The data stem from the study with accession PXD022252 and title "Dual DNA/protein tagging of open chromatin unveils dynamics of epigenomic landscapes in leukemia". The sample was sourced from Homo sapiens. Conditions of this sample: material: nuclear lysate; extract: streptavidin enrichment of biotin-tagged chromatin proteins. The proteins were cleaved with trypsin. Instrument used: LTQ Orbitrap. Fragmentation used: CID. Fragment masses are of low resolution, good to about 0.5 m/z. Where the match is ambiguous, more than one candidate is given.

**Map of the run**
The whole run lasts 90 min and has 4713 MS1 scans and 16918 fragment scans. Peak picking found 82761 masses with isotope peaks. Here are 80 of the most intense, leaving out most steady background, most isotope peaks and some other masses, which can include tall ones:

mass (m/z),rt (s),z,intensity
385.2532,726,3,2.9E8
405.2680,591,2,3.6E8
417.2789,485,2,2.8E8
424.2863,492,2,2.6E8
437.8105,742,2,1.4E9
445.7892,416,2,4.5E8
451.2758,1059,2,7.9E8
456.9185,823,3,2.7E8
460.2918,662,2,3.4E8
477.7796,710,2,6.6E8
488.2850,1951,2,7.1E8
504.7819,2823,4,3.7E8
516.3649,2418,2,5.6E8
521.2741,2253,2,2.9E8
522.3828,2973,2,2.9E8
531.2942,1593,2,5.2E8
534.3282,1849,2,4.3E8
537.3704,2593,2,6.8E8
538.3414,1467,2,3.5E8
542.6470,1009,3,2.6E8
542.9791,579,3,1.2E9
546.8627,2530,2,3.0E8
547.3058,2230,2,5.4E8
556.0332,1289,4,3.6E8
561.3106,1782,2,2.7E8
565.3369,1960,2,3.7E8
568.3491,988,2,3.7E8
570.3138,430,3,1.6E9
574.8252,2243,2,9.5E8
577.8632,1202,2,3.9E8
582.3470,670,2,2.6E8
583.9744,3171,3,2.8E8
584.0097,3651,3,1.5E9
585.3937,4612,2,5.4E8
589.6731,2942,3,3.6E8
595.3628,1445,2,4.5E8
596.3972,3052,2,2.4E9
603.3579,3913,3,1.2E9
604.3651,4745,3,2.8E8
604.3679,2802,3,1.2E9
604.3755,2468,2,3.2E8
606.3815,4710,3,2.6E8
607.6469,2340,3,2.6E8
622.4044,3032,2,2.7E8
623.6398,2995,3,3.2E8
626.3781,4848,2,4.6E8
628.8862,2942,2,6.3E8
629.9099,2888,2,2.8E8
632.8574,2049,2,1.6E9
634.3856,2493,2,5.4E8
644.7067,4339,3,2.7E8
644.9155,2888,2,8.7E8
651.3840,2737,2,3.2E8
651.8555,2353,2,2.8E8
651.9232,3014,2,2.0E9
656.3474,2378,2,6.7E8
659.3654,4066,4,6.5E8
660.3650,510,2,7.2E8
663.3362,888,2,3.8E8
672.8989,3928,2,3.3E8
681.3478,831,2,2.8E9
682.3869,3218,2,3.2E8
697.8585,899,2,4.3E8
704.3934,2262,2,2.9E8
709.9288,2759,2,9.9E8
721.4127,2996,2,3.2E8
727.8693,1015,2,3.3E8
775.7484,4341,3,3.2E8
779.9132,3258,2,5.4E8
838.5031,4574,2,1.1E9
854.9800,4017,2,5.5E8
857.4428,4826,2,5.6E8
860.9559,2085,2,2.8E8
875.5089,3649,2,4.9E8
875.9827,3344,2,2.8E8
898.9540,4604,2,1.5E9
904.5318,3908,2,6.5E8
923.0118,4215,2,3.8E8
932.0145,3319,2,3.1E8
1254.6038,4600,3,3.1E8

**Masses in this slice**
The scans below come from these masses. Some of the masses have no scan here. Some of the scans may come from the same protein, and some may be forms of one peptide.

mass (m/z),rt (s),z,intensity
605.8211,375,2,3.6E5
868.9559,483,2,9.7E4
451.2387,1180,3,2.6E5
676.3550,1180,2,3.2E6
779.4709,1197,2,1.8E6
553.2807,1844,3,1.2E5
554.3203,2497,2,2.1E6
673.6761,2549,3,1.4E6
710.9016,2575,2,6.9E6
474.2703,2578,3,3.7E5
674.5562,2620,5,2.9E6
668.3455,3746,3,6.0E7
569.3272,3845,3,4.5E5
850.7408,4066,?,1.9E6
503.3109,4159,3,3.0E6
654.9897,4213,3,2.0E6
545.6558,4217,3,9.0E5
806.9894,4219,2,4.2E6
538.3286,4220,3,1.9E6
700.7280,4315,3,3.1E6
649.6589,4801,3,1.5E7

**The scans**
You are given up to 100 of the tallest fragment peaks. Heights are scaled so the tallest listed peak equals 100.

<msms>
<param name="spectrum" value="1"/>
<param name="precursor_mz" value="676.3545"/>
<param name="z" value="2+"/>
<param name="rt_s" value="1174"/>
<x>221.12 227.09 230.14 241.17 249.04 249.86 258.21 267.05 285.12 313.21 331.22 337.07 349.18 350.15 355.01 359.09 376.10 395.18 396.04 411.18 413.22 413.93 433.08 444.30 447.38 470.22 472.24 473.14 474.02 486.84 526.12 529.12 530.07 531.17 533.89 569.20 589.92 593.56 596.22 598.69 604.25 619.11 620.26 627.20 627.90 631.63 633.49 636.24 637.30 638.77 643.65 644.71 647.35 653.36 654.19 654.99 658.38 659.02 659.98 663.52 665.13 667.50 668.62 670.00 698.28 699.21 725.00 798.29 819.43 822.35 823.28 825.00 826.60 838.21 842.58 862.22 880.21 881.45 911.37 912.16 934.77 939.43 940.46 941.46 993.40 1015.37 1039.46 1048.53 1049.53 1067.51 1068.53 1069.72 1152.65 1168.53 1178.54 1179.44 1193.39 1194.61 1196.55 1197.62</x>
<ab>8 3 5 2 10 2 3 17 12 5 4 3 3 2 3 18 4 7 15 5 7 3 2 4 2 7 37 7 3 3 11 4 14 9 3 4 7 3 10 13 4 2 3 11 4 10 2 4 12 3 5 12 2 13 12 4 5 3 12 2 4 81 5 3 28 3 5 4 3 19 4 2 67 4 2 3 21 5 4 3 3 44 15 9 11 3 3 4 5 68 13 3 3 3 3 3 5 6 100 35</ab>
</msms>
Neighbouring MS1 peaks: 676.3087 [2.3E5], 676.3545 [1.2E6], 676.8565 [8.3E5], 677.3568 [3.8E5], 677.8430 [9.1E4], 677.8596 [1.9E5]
Candidate: [TMT6plex]-ELPEQLQEH - 99%
Ion assignments:
285.12: y2
413.22: y3
526.12: y4
654.19: y5
880.21: y7
993.40: y8
359.09: b1
472.24: b2
569.20: b3
698.28: b4
939.43: b6
1067.51: b7
1196.55: b8
267.05: y2-18
396.04: y3-17
636.24: y5-18
1049.53: b7-18
1178.54: b8-18
444.30: a2
1039.46: a7
1168.53: a8
667.50: p-18^2
473.14: b2 iso1
654.99: y5 iso1
699.21: b4 iso1
940.46: b6 iso1
1068.53: b7 iso1
1197.62: b8 iso1

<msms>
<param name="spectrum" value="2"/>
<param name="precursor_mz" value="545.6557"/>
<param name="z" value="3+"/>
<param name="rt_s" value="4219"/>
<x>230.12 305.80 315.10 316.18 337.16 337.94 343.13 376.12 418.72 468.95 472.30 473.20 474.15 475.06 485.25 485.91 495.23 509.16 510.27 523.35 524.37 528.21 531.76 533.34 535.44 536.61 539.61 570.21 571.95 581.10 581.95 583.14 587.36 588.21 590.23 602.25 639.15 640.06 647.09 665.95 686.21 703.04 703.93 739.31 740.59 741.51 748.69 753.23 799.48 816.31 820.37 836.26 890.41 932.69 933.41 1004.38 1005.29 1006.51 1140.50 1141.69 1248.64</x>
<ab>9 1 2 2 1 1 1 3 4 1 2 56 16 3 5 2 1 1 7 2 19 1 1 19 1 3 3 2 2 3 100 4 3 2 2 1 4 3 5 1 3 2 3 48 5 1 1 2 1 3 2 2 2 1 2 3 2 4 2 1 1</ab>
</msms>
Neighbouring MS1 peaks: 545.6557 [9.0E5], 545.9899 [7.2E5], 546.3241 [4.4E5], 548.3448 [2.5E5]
Candidate: [TMT6plex]-IIMVLPEDPK[TMT6plex] with a sodium ion in place of a proton (+21.982 Da); the site is not settled - 90%
Ion assignments:
376.12: y1
473.20: y2
739.31: y4
418.72: y5^2
647.09: y9^2
587.36: b3
686.21: b4
524.37: b7^2
581.95: b8^2
315.10: a1
539.61: p-18^3
474.15: y2 iso1

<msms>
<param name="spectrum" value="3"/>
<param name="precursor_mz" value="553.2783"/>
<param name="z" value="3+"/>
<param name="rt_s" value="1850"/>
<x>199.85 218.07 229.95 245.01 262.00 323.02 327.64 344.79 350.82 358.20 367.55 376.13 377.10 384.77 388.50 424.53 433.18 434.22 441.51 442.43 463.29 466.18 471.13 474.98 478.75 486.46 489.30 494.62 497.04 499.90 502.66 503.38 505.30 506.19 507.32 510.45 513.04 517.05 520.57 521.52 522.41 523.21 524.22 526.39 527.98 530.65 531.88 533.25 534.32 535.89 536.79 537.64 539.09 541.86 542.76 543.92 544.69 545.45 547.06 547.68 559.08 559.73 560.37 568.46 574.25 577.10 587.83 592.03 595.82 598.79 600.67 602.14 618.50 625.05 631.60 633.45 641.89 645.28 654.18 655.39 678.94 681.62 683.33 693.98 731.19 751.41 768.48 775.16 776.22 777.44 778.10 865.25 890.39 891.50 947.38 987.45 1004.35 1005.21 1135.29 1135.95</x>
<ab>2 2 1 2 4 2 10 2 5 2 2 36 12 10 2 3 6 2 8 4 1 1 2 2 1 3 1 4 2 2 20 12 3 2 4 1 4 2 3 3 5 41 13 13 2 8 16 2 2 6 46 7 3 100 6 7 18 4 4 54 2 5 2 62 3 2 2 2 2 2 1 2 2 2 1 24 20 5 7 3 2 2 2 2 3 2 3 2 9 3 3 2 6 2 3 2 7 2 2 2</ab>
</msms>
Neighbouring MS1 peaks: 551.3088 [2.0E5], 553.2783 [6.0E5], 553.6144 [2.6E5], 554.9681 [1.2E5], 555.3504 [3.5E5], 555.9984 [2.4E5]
Candidate: [TMT6plex]-QTWMNNMM[Oxidation]K[TMT6plex] - 99%
Ion assignments:
376.13: y1
523.21: y2
262.00: y2^2
654.18: y3
327.64: y3^2
384.77: y4^2
507.32: y6^2
645.28: b3
776.22: b4
890.39: b5
1004.35: b6
502.66: b6^2
568.46: b7^2
641.89: b8^2 or y8-18^2
377.10: y1 iso1
524.22: y2 iso1
891.50: b5 iso1
1005.21: b6 iso1

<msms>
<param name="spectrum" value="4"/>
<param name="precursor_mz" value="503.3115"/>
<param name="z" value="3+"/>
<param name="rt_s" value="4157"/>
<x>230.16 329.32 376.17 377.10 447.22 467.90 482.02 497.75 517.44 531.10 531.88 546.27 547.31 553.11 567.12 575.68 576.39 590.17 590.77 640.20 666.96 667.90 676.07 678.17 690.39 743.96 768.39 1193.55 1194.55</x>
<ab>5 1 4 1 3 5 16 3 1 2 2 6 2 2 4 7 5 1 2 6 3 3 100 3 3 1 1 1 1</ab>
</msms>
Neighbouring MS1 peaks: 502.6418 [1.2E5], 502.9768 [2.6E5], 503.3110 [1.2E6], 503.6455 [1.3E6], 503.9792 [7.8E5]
Candidate: [TMT6plex]-VANIIAEVAK[TMT6plex], carrying a sodium ion in place of a proton (+21.982 Da) at an undetermined site - 40%
Ion assignments:
376.17: y1
447.22: y2
546.27: y3
768.39: y5
497.75: y7^2
590.77: y9^2
482.02: b7^2
567.12: b9^2
377.10: y1 iso1
547.31: y3 iso1

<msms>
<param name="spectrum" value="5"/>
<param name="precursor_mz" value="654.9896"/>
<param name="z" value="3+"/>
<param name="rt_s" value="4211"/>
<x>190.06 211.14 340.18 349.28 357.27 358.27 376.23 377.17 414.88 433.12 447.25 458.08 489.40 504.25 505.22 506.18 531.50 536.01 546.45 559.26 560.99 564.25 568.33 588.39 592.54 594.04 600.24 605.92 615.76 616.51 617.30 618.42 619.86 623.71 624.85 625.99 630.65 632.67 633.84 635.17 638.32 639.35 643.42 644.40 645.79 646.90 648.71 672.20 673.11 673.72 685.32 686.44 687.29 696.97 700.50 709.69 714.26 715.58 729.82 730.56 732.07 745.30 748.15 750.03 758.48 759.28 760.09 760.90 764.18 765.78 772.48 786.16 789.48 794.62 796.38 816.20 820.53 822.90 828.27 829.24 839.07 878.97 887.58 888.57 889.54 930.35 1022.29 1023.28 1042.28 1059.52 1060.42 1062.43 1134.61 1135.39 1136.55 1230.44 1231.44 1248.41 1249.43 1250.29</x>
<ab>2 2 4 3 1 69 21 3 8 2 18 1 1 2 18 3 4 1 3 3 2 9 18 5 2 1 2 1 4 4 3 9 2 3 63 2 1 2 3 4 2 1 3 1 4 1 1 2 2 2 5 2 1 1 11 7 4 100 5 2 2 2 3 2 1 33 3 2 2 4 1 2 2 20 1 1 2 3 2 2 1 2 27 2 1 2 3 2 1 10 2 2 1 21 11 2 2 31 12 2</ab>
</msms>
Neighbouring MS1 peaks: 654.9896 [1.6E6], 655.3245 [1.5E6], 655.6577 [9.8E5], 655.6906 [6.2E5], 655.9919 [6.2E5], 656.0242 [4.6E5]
Candidate: [Acetyl]-M[Oxidation]ENMAEEELLPLEK[TMT6plex] - 99%
Ion assignments:
376.23: y1
505.22: y2
618.42: y3
715.58: y4
700.50: y10^2
822.90: y12^2
887.58: y13^2
564.25: b4
635.17: b5
764.18: b6
447.25: b7^2
1022.29: b8
1135.39: b9
568.33: b9^2
1248.41: b10
624.85: b10^2
729.82: b12^2
794.62: b13^2
559.26: b9-18^2
615.76: b10-18^2
358.27: y1-18 or y4^2
377.17: y1 iso1
506.18: y2 iso1
1023.28: b8 iso1
1136.55: b9 iso1
1249.43: b10 iso1

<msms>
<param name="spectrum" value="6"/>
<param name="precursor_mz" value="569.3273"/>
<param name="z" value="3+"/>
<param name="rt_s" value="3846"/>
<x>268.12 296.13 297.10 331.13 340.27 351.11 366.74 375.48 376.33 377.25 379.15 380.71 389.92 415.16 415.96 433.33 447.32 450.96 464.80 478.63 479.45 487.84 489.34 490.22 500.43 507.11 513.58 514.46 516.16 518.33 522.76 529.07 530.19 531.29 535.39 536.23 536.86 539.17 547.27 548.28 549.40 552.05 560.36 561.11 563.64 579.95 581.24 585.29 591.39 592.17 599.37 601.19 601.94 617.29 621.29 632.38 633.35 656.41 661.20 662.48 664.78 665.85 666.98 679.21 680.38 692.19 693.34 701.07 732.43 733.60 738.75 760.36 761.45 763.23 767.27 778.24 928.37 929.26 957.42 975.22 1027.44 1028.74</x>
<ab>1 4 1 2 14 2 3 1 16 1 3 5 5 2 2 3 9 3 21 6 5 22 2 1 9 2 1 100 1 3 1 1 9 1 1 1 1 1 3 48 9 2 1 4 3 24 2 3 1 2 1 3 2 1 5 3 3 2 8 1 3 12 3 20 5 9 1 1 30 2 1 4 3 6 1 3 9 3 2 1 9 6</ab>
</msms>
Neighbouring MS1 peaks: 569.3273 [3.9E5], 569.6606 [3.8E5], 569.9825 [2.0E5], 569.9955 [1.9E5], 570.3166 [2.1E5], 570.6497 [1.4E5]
Candidate: [TMT6plex]-NQLFPVVMN[Deamidated]GK[TMT6plex] - 98%
Ion assignments:
376.33: y1
433.33: y2
548.28: y3
679.21: y4
340.27: y4^2
778.24: y5
389.92: y5^2
487.84: y7^2
585.29: b3
732.43: b4
928.37: b6
464.80: b6^2
1027.44: b7
514.46: b7^2
579.95: b8^2
665.85: b10^2
530.19: y3-18
661.20: y4-18
377.25: y1 iso1
531.29: y3-18 iso1
549.40: y3 iso1
680.38: y4 iso1
733.60: b4 iso1
929.26: b6 iso1

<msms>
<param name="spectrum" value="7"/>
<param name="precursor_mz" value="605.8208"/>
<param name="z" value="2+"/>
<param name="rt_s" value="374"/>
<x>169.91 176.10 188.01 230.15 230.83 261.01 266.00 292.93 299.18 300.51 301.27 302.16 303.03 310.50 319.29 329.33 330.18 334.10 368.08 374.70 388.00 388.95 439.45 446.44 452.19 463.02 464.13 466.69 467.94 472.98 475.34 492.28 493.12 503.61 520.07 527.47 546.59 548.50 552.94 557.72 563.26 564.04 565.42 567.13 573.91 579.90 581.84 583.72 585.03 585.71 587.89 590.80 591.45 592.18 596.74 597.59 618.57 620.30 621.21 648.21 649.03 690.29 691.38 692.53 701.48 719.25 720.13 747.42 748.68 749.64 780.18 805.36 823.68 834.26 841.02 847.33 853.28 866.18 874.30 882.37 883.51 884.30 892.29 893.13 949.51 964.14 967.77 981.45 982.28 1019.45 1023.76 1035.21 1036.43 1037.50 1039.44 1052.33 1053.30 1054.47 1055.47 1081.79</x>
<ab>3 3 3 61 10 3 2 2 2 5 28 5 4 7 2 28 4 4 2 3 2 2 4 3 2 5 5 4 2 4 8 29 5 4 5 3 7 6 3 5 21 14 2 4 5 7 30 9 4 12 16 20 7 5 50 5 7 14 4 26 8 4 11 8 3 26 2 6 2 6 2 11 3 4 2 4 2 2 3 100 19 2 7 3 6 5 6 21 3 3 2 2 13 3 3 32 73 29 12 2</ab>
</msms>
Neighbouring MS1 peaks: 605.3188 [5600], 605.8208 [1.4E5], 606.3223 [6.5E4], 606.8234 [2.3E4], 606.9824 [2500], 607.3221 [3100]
Candidate: [TMT6plex]-VYAGAGGSGSR - 99%
Ion assignments:
648.21: y8
719.25: y9
882.37: y10
329.33: b1
492.28: b2
563.26: b3
620.30: b4
691.38: b5
805.36: b7
949.51: b9
1036.43: b10
874.30: b8-18
301.27: a1
596.74: p-18^2
493.12: b2 iso1
621.21: b4 iso1
649.03: y8 iso1
720.13: y9 iso1
883.51: y10 iso1
1037.50: b10 iso1

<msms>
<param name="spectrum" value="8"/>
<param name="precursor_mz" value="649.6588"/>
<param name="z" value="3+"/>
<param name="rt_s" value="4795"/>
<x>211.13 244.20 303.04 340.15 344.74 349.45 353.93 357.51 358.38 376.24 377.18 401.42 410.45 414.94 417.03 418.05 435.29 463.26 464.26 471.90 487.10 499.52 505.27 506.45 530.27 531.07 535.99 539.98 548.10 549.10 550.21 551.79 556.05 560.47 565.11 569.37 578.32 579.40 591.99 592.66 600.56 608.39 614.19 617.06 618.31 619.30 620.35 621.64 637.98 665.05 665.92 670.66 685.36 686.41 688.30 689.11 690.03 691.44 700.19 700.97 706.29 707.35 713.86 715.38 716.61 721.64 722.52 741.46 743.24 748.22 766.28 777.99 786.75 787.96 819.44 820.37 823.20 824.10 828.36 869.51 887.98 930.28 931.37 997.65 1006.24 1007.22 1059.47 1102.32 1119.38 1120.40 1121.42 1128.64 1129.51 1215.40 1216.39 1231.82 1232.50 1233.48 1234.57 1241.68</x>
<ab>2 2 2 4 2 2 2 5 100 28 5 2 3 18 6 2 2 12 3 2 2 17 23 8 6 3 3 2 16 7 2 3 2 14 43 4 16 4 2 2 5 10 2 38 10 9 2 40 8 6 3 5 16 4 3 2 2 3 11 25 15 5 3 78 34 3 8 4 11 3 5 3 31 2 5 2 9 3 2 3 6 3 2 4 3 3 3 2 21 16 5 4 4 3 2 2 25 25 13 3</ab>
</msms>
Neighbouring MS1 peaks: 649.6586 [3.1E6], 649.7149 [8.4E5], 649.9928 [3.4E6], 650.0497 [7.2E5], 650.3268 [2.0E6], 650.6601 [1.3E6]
Relative to scan 5, the neutral mass is about 15.99 Da lighter. The peaks in common include that scan's y1, y2, y4, y10^2 and y12^2. Moved by the same mass, divided by the ion's charge: scan 5's b4 to 548.10, b6 to 748.22, b8 to 1006.24, b9 to 1119.38, b9^2 to 560.47.
Candidate: [Acetyl]-MENMAEEELLPLEK[TMT6plex] - 99%
Ion assignments:
376.24: y1
505.27: y2
715.38: y4
358.38: y4^2
414.94: y5^2
535.99: y7^2
700.19: y10^2
823.20: y12^2
303.04: b2
417.03: b3
548.10: b4
748.22: b6
1006.24: b8
1119.38: b9
560.47: b9^2
1232.50: b10
617.06: b10^2
786.75: b13^2
377.18: y1 iso1
418.05: b3 iso1
506.45: y2 iso1
549.10: b4 iso1
1007.22: b8 iso1
1120.40: b9 iso1

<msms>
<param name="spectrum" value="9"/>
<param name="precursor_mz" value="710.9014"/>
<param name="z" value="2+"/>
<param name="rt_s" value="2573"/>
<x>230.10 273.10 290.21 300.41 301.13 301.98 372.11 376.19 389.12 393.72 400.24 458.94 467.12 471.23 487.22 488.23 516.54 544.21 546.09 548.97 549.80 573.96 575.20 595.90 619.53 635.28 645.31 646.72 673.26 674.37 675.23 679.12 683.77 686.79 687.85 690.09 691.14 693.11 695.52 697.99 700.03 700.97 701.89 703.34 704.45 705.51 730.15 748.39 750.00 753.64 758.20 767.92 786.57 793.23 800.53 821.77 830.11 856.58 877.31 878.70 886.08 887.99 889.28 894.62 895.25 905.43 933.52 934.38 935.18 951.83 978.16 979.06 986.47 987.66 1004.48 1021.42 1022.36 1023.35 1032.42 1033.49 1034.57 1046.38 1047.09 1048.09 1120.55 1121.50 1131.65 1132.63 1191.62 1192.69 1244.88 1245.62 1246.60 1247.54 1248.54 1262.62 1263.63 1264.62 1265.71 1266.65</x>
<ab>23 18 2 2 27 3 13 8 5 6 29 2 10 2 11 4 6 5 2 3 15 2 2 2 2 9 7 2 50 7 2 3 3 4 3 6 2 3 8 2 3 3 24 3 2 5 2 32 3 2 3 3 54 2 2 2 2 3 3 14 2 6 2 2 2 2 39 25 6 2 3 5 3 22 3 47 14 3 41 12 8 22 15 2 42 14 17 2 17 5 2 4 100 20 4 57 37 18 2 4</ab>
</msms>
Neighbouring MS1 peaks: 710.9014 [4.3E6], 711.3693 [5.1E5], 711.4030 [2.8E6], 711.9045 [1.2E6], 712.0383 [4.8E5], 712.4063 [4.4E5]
Candidate: [TMT6plex]-AVSGEIFVVDR - 99%
Ion assignments:
290.21: y2
389.12: y3
635.28: y5
748.39: y6
877.31: y7
1021.42: y9
1120.55: y10
301.13: b1
400.24: b2
487.22: b3
544.21: b4
673.26: b5
786.57: b6
933.52: b7
1032.42: b8
1131.65: b9
1246.60: b10
471.23: y4-17
273.10: a1 or y2-17
372.11: a2 or y3-17
701.89: p-18^2
674.37: b5 iso1
1022.36: y9 iso1
1033.49: b8 iso1
1121.50: y10 iso1
1132.63: b9 iso1
1247.54: b10 iso1

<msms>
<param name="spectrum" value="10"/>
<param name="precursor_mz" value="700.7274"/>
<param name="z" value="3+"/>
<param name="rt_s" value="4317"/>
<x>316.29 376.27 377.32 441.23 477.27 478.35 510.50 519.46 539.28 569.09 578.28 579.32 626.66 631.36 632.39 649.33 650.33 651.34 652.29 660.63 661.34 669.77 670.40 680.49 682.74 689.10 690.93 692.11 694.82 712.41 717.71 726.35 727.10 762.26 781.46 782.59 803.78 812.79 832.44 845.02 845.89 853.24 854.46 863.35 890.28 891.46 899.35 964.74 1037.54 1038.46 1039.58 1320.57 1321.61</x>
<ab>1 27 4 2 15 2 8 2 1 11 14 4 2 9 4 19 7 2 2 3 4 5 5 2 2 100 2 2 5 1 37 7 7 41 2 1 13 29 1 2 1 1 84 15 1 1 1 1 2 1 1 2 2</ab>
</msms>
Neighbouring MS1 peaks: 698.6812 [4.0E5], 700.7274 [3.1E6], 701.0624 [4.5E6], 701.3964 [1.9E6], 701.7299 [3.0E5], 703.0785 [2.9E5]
Candidate: [TMT6plex]-GFQQISFVN[Deamidated]SIATTK[TMT6plex] - 85%
Ion assignments:
376.27: y1
477.27: y2
578.28: y3
649.33: y4
1037.54: b7
519.46: b7^2
569.09: b8^2
669.77: b10^2
726.35: b11^2
812.79: b13^2
863.35: b14^2
631.36: y4-18
510.50: b7-18^2
1320.57: b10-18
717.71: b11-18^2
762.26: b12^2 or y5
803.78: b13-18^2 or b13-17^2
694.82: p-18^3
377.32: y1 iso1
478.35: y2 iso1
579.32: y3 iso1
650.33: y4 iso1
1038.46: b7 iso1

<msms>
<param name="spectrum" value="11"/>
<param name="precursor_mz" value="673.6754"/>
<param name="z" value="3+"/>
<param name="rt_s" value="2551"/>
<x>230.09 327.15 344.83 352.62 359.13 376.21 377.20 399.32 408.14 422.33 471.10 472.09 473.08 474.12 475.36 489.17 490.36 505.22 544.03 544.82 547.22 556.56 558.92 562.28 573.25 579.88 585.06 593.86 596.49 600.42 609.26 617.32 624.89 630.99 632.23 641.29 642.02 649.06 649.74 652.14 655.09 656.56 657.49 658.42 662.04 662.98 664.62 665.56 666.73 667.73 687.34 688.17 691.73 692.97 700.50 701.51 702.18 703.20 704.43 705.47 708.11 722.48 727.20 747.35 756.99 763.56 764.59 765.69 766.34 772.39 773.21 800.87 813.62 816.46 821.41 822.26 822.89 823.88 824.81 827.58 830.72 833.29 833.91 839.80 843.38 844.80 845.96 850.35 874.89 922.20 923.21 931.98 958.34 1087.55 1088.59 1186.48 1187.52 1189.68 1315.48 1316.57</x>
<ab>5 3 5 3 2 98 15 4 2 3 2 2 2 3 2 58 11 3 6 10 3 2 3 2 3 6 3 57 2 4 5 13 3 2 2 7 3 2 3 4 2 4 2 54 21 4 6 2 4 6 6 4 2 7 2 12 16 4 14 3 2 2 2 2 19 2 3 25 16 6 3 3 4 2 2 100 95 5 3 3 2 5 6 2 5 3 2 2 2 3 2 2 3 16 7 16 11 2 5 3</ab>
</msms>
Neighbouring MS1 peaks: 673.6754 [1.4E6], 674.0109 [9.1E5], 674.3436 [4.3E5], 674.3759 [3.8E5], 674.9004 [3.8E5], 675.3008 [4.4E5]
Candidate: [TMT6plex]-MTM[Oxidation]YADEVESQLK[TMT6plex] - 75%; alternatively [TMT6plex]-M[Oxidation]TMYADEVESQLK[TMT6plex] - 25%
Same sequence; the site is what is uncertain.
Ion assignments, taking the likeliest candidate:
376.21: y1
489.17: y2
617.32: y3
704.43: y4
609.26: b3
772.39: b4
843.38: b5
958.34: b6
1087.55: b7
1186.48: b8
593.86: b8^2
1315.48: b9
658.42: b9^2
702.18: b10^2
765.69: b11^2
822.26: b12^2
687.34: y4-17
816.46: y5-17
756.99: b11-18^2
377.20: y1 iso1
490.36: y2 iso1
705.47: y4 iso1
773.21: b4 iso1
1088.59: b7 iso1
1187.52: b8 iso1
1316.57: b9 iso1

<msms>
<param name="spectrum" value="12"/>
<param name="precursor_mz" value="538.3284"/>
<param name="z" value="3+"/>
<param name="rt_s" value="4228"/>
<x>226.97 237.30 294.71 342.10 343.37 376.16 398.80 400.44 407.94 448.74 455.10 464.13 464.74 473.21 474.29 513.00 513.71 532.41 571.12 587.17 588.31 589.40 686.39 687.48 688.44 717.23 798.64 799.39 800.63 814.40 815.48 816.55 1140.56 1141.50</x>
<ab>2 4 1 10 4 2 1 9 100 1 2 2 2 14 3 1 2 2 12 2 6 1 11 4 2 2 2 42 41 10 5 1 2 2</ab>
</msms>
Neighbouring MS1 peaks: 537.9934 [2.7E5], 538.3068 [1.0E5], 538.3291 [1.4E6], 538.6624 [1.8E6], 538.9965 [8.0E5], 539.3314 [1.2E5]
Against scan 2, the neutral mass is about 21.98 Da lighter. Shared peaks include scan 2's b3, b4, y1 and y2. Moved by the same mass, divided by the ion's charge: scan 2's y4 to 717.23, y5^2 to 407.94.
Candidate: [TMT6plex]-IIMVLPEDPK[TMT6plex] - 99%
Ion assignments:
376.16: y1
473.21: y2
237.30: y2^2
588.31: y3
717.23: y4
814.40: y5
407.94: y5^2
343.37: b1
587.17: b3
686.39: b4
799.39: b5
400.44: b5^2
1140.56: b8
571.12: y3-17 or b8^2
532.41: p-18^3
474.29: y2 iso1
589.40: y3 iso1
687.48: b4 iso1
815.48: y5 iso1

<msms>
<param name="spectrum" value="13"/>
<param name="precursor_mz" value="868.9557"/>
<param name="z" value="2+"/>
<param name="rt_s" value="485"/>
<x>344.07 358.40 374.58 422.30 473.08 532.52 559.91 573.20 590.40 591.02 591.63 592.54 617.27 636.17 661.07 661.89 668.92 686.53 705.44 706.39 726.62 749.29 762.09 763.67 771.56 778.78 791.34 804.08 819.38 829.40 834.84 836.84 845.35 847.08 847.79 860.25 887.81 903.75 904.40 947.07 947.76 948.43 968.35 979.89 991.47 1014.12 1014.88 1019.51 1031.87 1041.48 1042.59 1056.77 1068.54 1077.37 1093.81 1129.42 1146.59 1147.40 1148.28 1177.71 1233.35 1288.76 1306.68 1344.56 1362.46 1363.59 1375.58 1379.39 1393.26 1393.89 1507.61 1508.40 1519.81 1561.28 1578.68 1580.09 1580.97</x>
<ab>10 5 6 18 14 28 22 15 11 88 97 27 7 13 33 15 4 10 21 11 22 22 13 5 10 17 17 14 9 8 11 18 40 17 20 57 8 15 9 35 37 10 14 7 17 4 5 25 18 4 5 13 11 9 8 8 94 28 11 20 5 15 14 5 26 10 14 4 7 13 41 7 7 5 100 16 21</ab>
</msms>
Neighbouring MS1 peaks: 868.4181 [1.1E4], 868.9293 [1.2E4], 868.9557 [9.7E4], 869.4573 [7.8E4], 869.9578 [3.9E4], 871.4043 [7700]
Candidate: [TMT6plex]-NSETEIQDSQK[TMT6plex] - 99%
Ion assignments:
591.63: y3
947.76: y6
1177.71: y8
1306.68: y9
1393.89: y10
344.07: b1
1146.59: b8
358.40: y1-18
1288.76: y9-18
1129.42: b8-17
1344.56: b10-17
532.52: a3
860.25: p-18^2
592.54: y3 iso1
1147.40: b8 iso1

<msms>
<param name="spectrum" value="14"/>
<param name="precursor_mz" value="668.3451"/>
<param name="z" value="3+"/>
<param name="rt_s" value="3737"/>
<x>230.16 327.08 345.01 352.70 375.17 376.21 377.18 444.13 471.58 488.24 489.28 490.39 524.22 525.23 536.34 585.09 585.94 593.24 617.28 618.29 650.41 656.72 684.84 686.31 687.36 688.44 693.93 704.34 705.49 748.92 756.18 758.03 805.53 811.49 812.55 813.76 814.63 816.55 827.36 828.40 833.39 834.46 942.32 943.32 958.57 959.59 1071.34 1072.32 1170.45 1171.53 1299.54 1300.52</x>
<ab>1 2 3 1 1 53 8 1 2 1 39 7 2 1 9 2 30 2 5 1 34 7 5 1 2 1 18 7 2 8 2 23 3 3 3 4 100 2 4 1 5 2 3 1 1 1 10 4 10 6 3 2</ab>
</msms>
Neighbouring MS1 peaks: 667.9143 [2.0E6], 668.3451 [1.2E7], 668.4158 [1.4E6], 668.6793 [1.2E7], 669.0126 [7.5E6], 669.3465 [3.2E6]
Candidate: [TMT6plex]-MTMYADEVESQLK[TMT6plex] - 99%
Ion assignments:
376.21: y1
489.28: y2
617.28: y3
704.34: y4
833.39: y5
593.24: b3
827.36: b5
942.32: b6
1071.34: b7
536.34: b7^2
1170.45: b8
585.94: b8^2
1299.54: b9
650.41: b9^2
693.93: b10^2
758.03: b11^2
814.63: b12^2
684.84: b10-18^2
748.92: b11-18^2
805.53: b12-18^2
377.18: y1 iso1
490.39: y2 iso1
618.29: y3 iso1
705.49: y4 iso1
828.40: b5 iso1
834.46: y5 iso1
943.32: b6 iso1
1072.32: b7 iso1
1171.53: b8 iso1
1300.52: b9 iso1

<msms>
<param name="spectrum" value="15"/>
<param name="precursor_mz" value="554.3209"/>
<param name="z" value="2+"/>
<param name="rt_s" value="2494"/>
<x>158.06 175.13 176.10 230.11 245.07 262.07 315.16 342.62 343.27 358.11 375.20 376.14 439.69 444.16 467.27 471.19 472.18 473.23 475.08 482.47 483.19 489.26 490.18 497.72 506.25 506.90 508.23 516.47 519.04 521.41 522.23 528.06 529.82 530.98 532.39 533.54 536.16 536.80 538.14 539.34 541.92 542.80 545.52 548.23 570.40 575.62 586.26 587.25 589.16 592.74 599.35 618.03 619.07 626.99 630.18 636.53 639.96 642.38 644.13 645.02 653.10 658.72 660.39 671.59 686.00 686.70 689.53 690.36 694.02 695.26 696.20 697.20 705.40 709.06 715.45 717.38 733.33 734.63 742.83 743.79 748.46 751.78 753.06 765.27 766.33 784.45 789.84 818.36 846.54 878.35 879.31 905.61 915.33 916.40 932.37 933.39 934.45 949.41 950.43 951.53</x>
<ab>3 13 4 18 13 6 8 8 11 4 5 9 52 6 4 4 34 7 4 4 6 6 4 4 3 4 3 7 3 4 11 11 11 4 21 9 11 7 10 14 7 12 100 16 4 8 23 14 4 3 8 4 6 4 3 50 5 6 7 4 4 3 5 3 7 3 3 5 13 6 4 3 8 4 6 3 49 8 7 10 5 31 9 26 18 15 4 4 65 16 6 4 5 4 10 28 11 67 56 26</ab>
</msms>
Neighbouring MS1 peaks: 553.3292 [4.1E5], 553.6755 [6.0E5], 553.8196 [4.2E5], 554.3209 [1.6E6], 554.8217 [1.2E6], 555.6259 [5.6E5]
Candidate: [TMT6plex]-LENFLSR - 99%
Ion assignments:
175.13: y1
262.07: y2
375.20: y3
522.23: y4
636.53: y5
765.27: y6
343.27: b1
472.18: b2
586.26: b3
733.33: b4
846.54: b5
933.39: b6
158.06: y1-17
245.07: y2-17
358.11: y3-17
315.16: a1
444.16: a2
545.52: p-18^2
473.23: b2 iso1
934.45: b6 iso1

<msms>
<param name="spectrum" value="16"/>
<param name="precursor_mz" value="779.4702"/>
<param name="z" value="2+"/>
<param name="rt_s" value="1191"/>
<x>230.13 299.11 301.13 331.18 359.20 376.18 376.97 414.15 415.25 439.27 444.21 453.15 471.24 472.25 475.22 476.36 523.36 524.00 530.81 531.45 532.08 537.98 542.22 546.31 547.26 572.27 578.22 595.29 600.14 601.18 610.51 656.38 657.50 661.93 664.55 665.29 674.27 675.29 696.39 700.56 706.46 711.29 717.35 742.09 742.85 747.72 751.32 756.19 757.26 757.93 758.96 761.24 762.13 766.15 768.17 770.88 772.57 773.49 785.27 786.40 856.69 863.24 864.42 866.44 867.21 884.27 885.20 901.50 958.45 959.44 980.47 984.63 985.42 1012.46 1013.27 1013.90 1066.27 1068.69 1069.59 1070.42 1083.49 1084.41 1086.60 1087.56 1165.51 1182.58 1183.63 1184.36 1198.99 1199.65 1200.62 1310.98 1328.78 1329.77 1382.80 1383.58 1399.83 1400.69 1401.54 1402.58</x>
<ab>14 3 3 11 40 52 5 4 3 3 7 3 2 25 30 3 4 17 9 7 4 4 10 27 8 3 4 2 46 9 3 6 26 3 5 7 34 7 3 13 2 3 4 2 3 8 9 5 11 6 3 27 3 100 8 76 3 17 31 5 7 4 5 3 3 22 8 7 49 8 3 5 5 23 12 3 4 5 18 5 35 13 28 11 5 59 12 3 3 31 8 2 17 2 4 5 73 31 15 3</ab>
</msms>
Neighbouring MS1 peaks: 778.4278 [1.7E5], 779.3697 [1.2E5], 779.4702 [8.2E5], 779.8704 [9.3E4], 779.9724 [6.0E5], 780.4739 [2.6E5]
Candidate: [TMT6plex]-EIQGQVQAVK[TMT6plex] - 99%
Ion assignments:
376.18: y1
475.22: y2
546.31: y3
674.27: y4
773.49: y5
901.50: y6
958.45: y7
1086.60: y8
1199.65: y9
359.20: b1
472.25: b2
785.27: b5
884.27: b6
1012.46: b7
1083.49: b8
1182.58: b9
656.38: y4-18
1069.59: y8-17
866.44: b6-18
1165.51: b9-17
331.18: a1
444.21: a2
572.27: a3
600.14: b3 or y9^2
476.36: y2 iso1
547.26: y3 iso1
675.29: y4 iso1
786.40: b5 iso1
885.20: b6 iso1
959.44: y7 iso1
1013.27: b7 iso1
1070.42: y8-17 iso1
1084.41: b8 iso1
1087.56: y8 iso1
1183.63: b9 iso1
1200.62: y9 iso1

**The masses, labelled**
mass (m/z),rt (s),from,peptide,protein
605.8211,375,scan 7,[TMT6plex]-VYAGAGGSGSR,KRT18 (or a close relative)
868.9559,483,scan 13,[TMT6plex]-NSETEIQDSQK[TMT6plex],ESCO1
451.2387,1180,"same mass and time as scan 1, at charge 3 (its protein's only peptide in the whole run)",[TMT6plex]-ELPEQLQEH,SAFB (rests on one peptide)
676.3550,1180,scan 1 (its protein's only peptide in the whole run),[TMT6plex]-ELPEQLQEH,SAFB (rests on one peptide)
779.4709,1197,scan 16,[TMT6plex]-EIQGQVQAVK[TMT6plex],ESCO1
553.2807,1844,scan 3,[TMT6plex]-QTWMNNMM[Oxidation]K[TMT6plex],TOP2B
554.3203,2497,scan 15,[TMT6plex]-LENFLSR,RRP36 (or a close relative)
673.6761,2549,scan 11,[TMT6plex]-MTM[Oxidation]YADEVESQLK[TMT6plex] (site uncertain),NCBP3
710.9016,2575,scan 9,[TMT6plex]-AVSGEIFVVDR,TOP2B
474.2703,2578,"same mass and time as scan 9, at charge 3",[TMT6plex]-AVSGEIFVVDR,TOP2B
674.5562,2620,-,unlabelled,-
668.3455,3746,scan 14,[TMT6plex]-MTMYADEVESQLK[TMT6plex],NCBP3
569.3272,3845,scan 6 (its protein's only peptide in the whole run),[TMT6plex]-NQLFPVVMN[Deamidated]GK[TMT6plex],DNMT3B (rests on one peptide)
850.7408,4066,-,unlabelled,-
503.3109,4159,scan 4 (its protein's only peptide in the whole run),[TMT6plex]-VANIIAEVAK[TMT6plex] with a sodium ion in place of a proton (+21.982 Da) (unlocalised) (only a guess),"RAP1GDS1, if the peptide is right (rests on one peptide)"
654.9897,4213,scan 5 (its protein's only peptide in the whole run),[Acetyl]-M[Oxidation]ENMAEEELLPLEK[TMT6plex],TRMT1L (rests on one peptide)
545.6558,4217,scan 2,"[TMT6plex]-IIMVLPEDPK[TMT6plex], carrying a sodium ion in place of a proton (+21.982 Da) at an undetermined site",ESCO1
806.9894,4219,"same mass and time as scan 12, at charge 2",[TMT6plex]-IIMVLPEDPK[TMT6plex],ESCO1
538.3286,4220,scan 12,[TMT6plex]-IIMVLPEDPK[TMT6plex],ESCO1
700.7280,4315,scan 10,[TMT6plex]-GFQQISFVN[Deamidated]SIATTK[TMT6plex],TOP2B
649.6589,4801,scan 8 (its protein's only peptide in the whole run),[Acetyl]-MENMAEEELLPLEK[TMT6plex],TRMT1L (rests on one peptide)

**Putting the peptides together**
- Scans 2, 12, 13 and 16: 3 peptides of N-acetyltransferase ESCO1 (ESCO1, Q5FWF5). These scans cover residues 23-33, 140-149 and 667-676 of its 840 residues.
- Scans 3, 9 and 10: 3 peptides of DNA topoisomerase 2-beta (TOP2B, Q02880). These scans cover residues 213-221, 328-342 and 929-939 of its 1626 residues.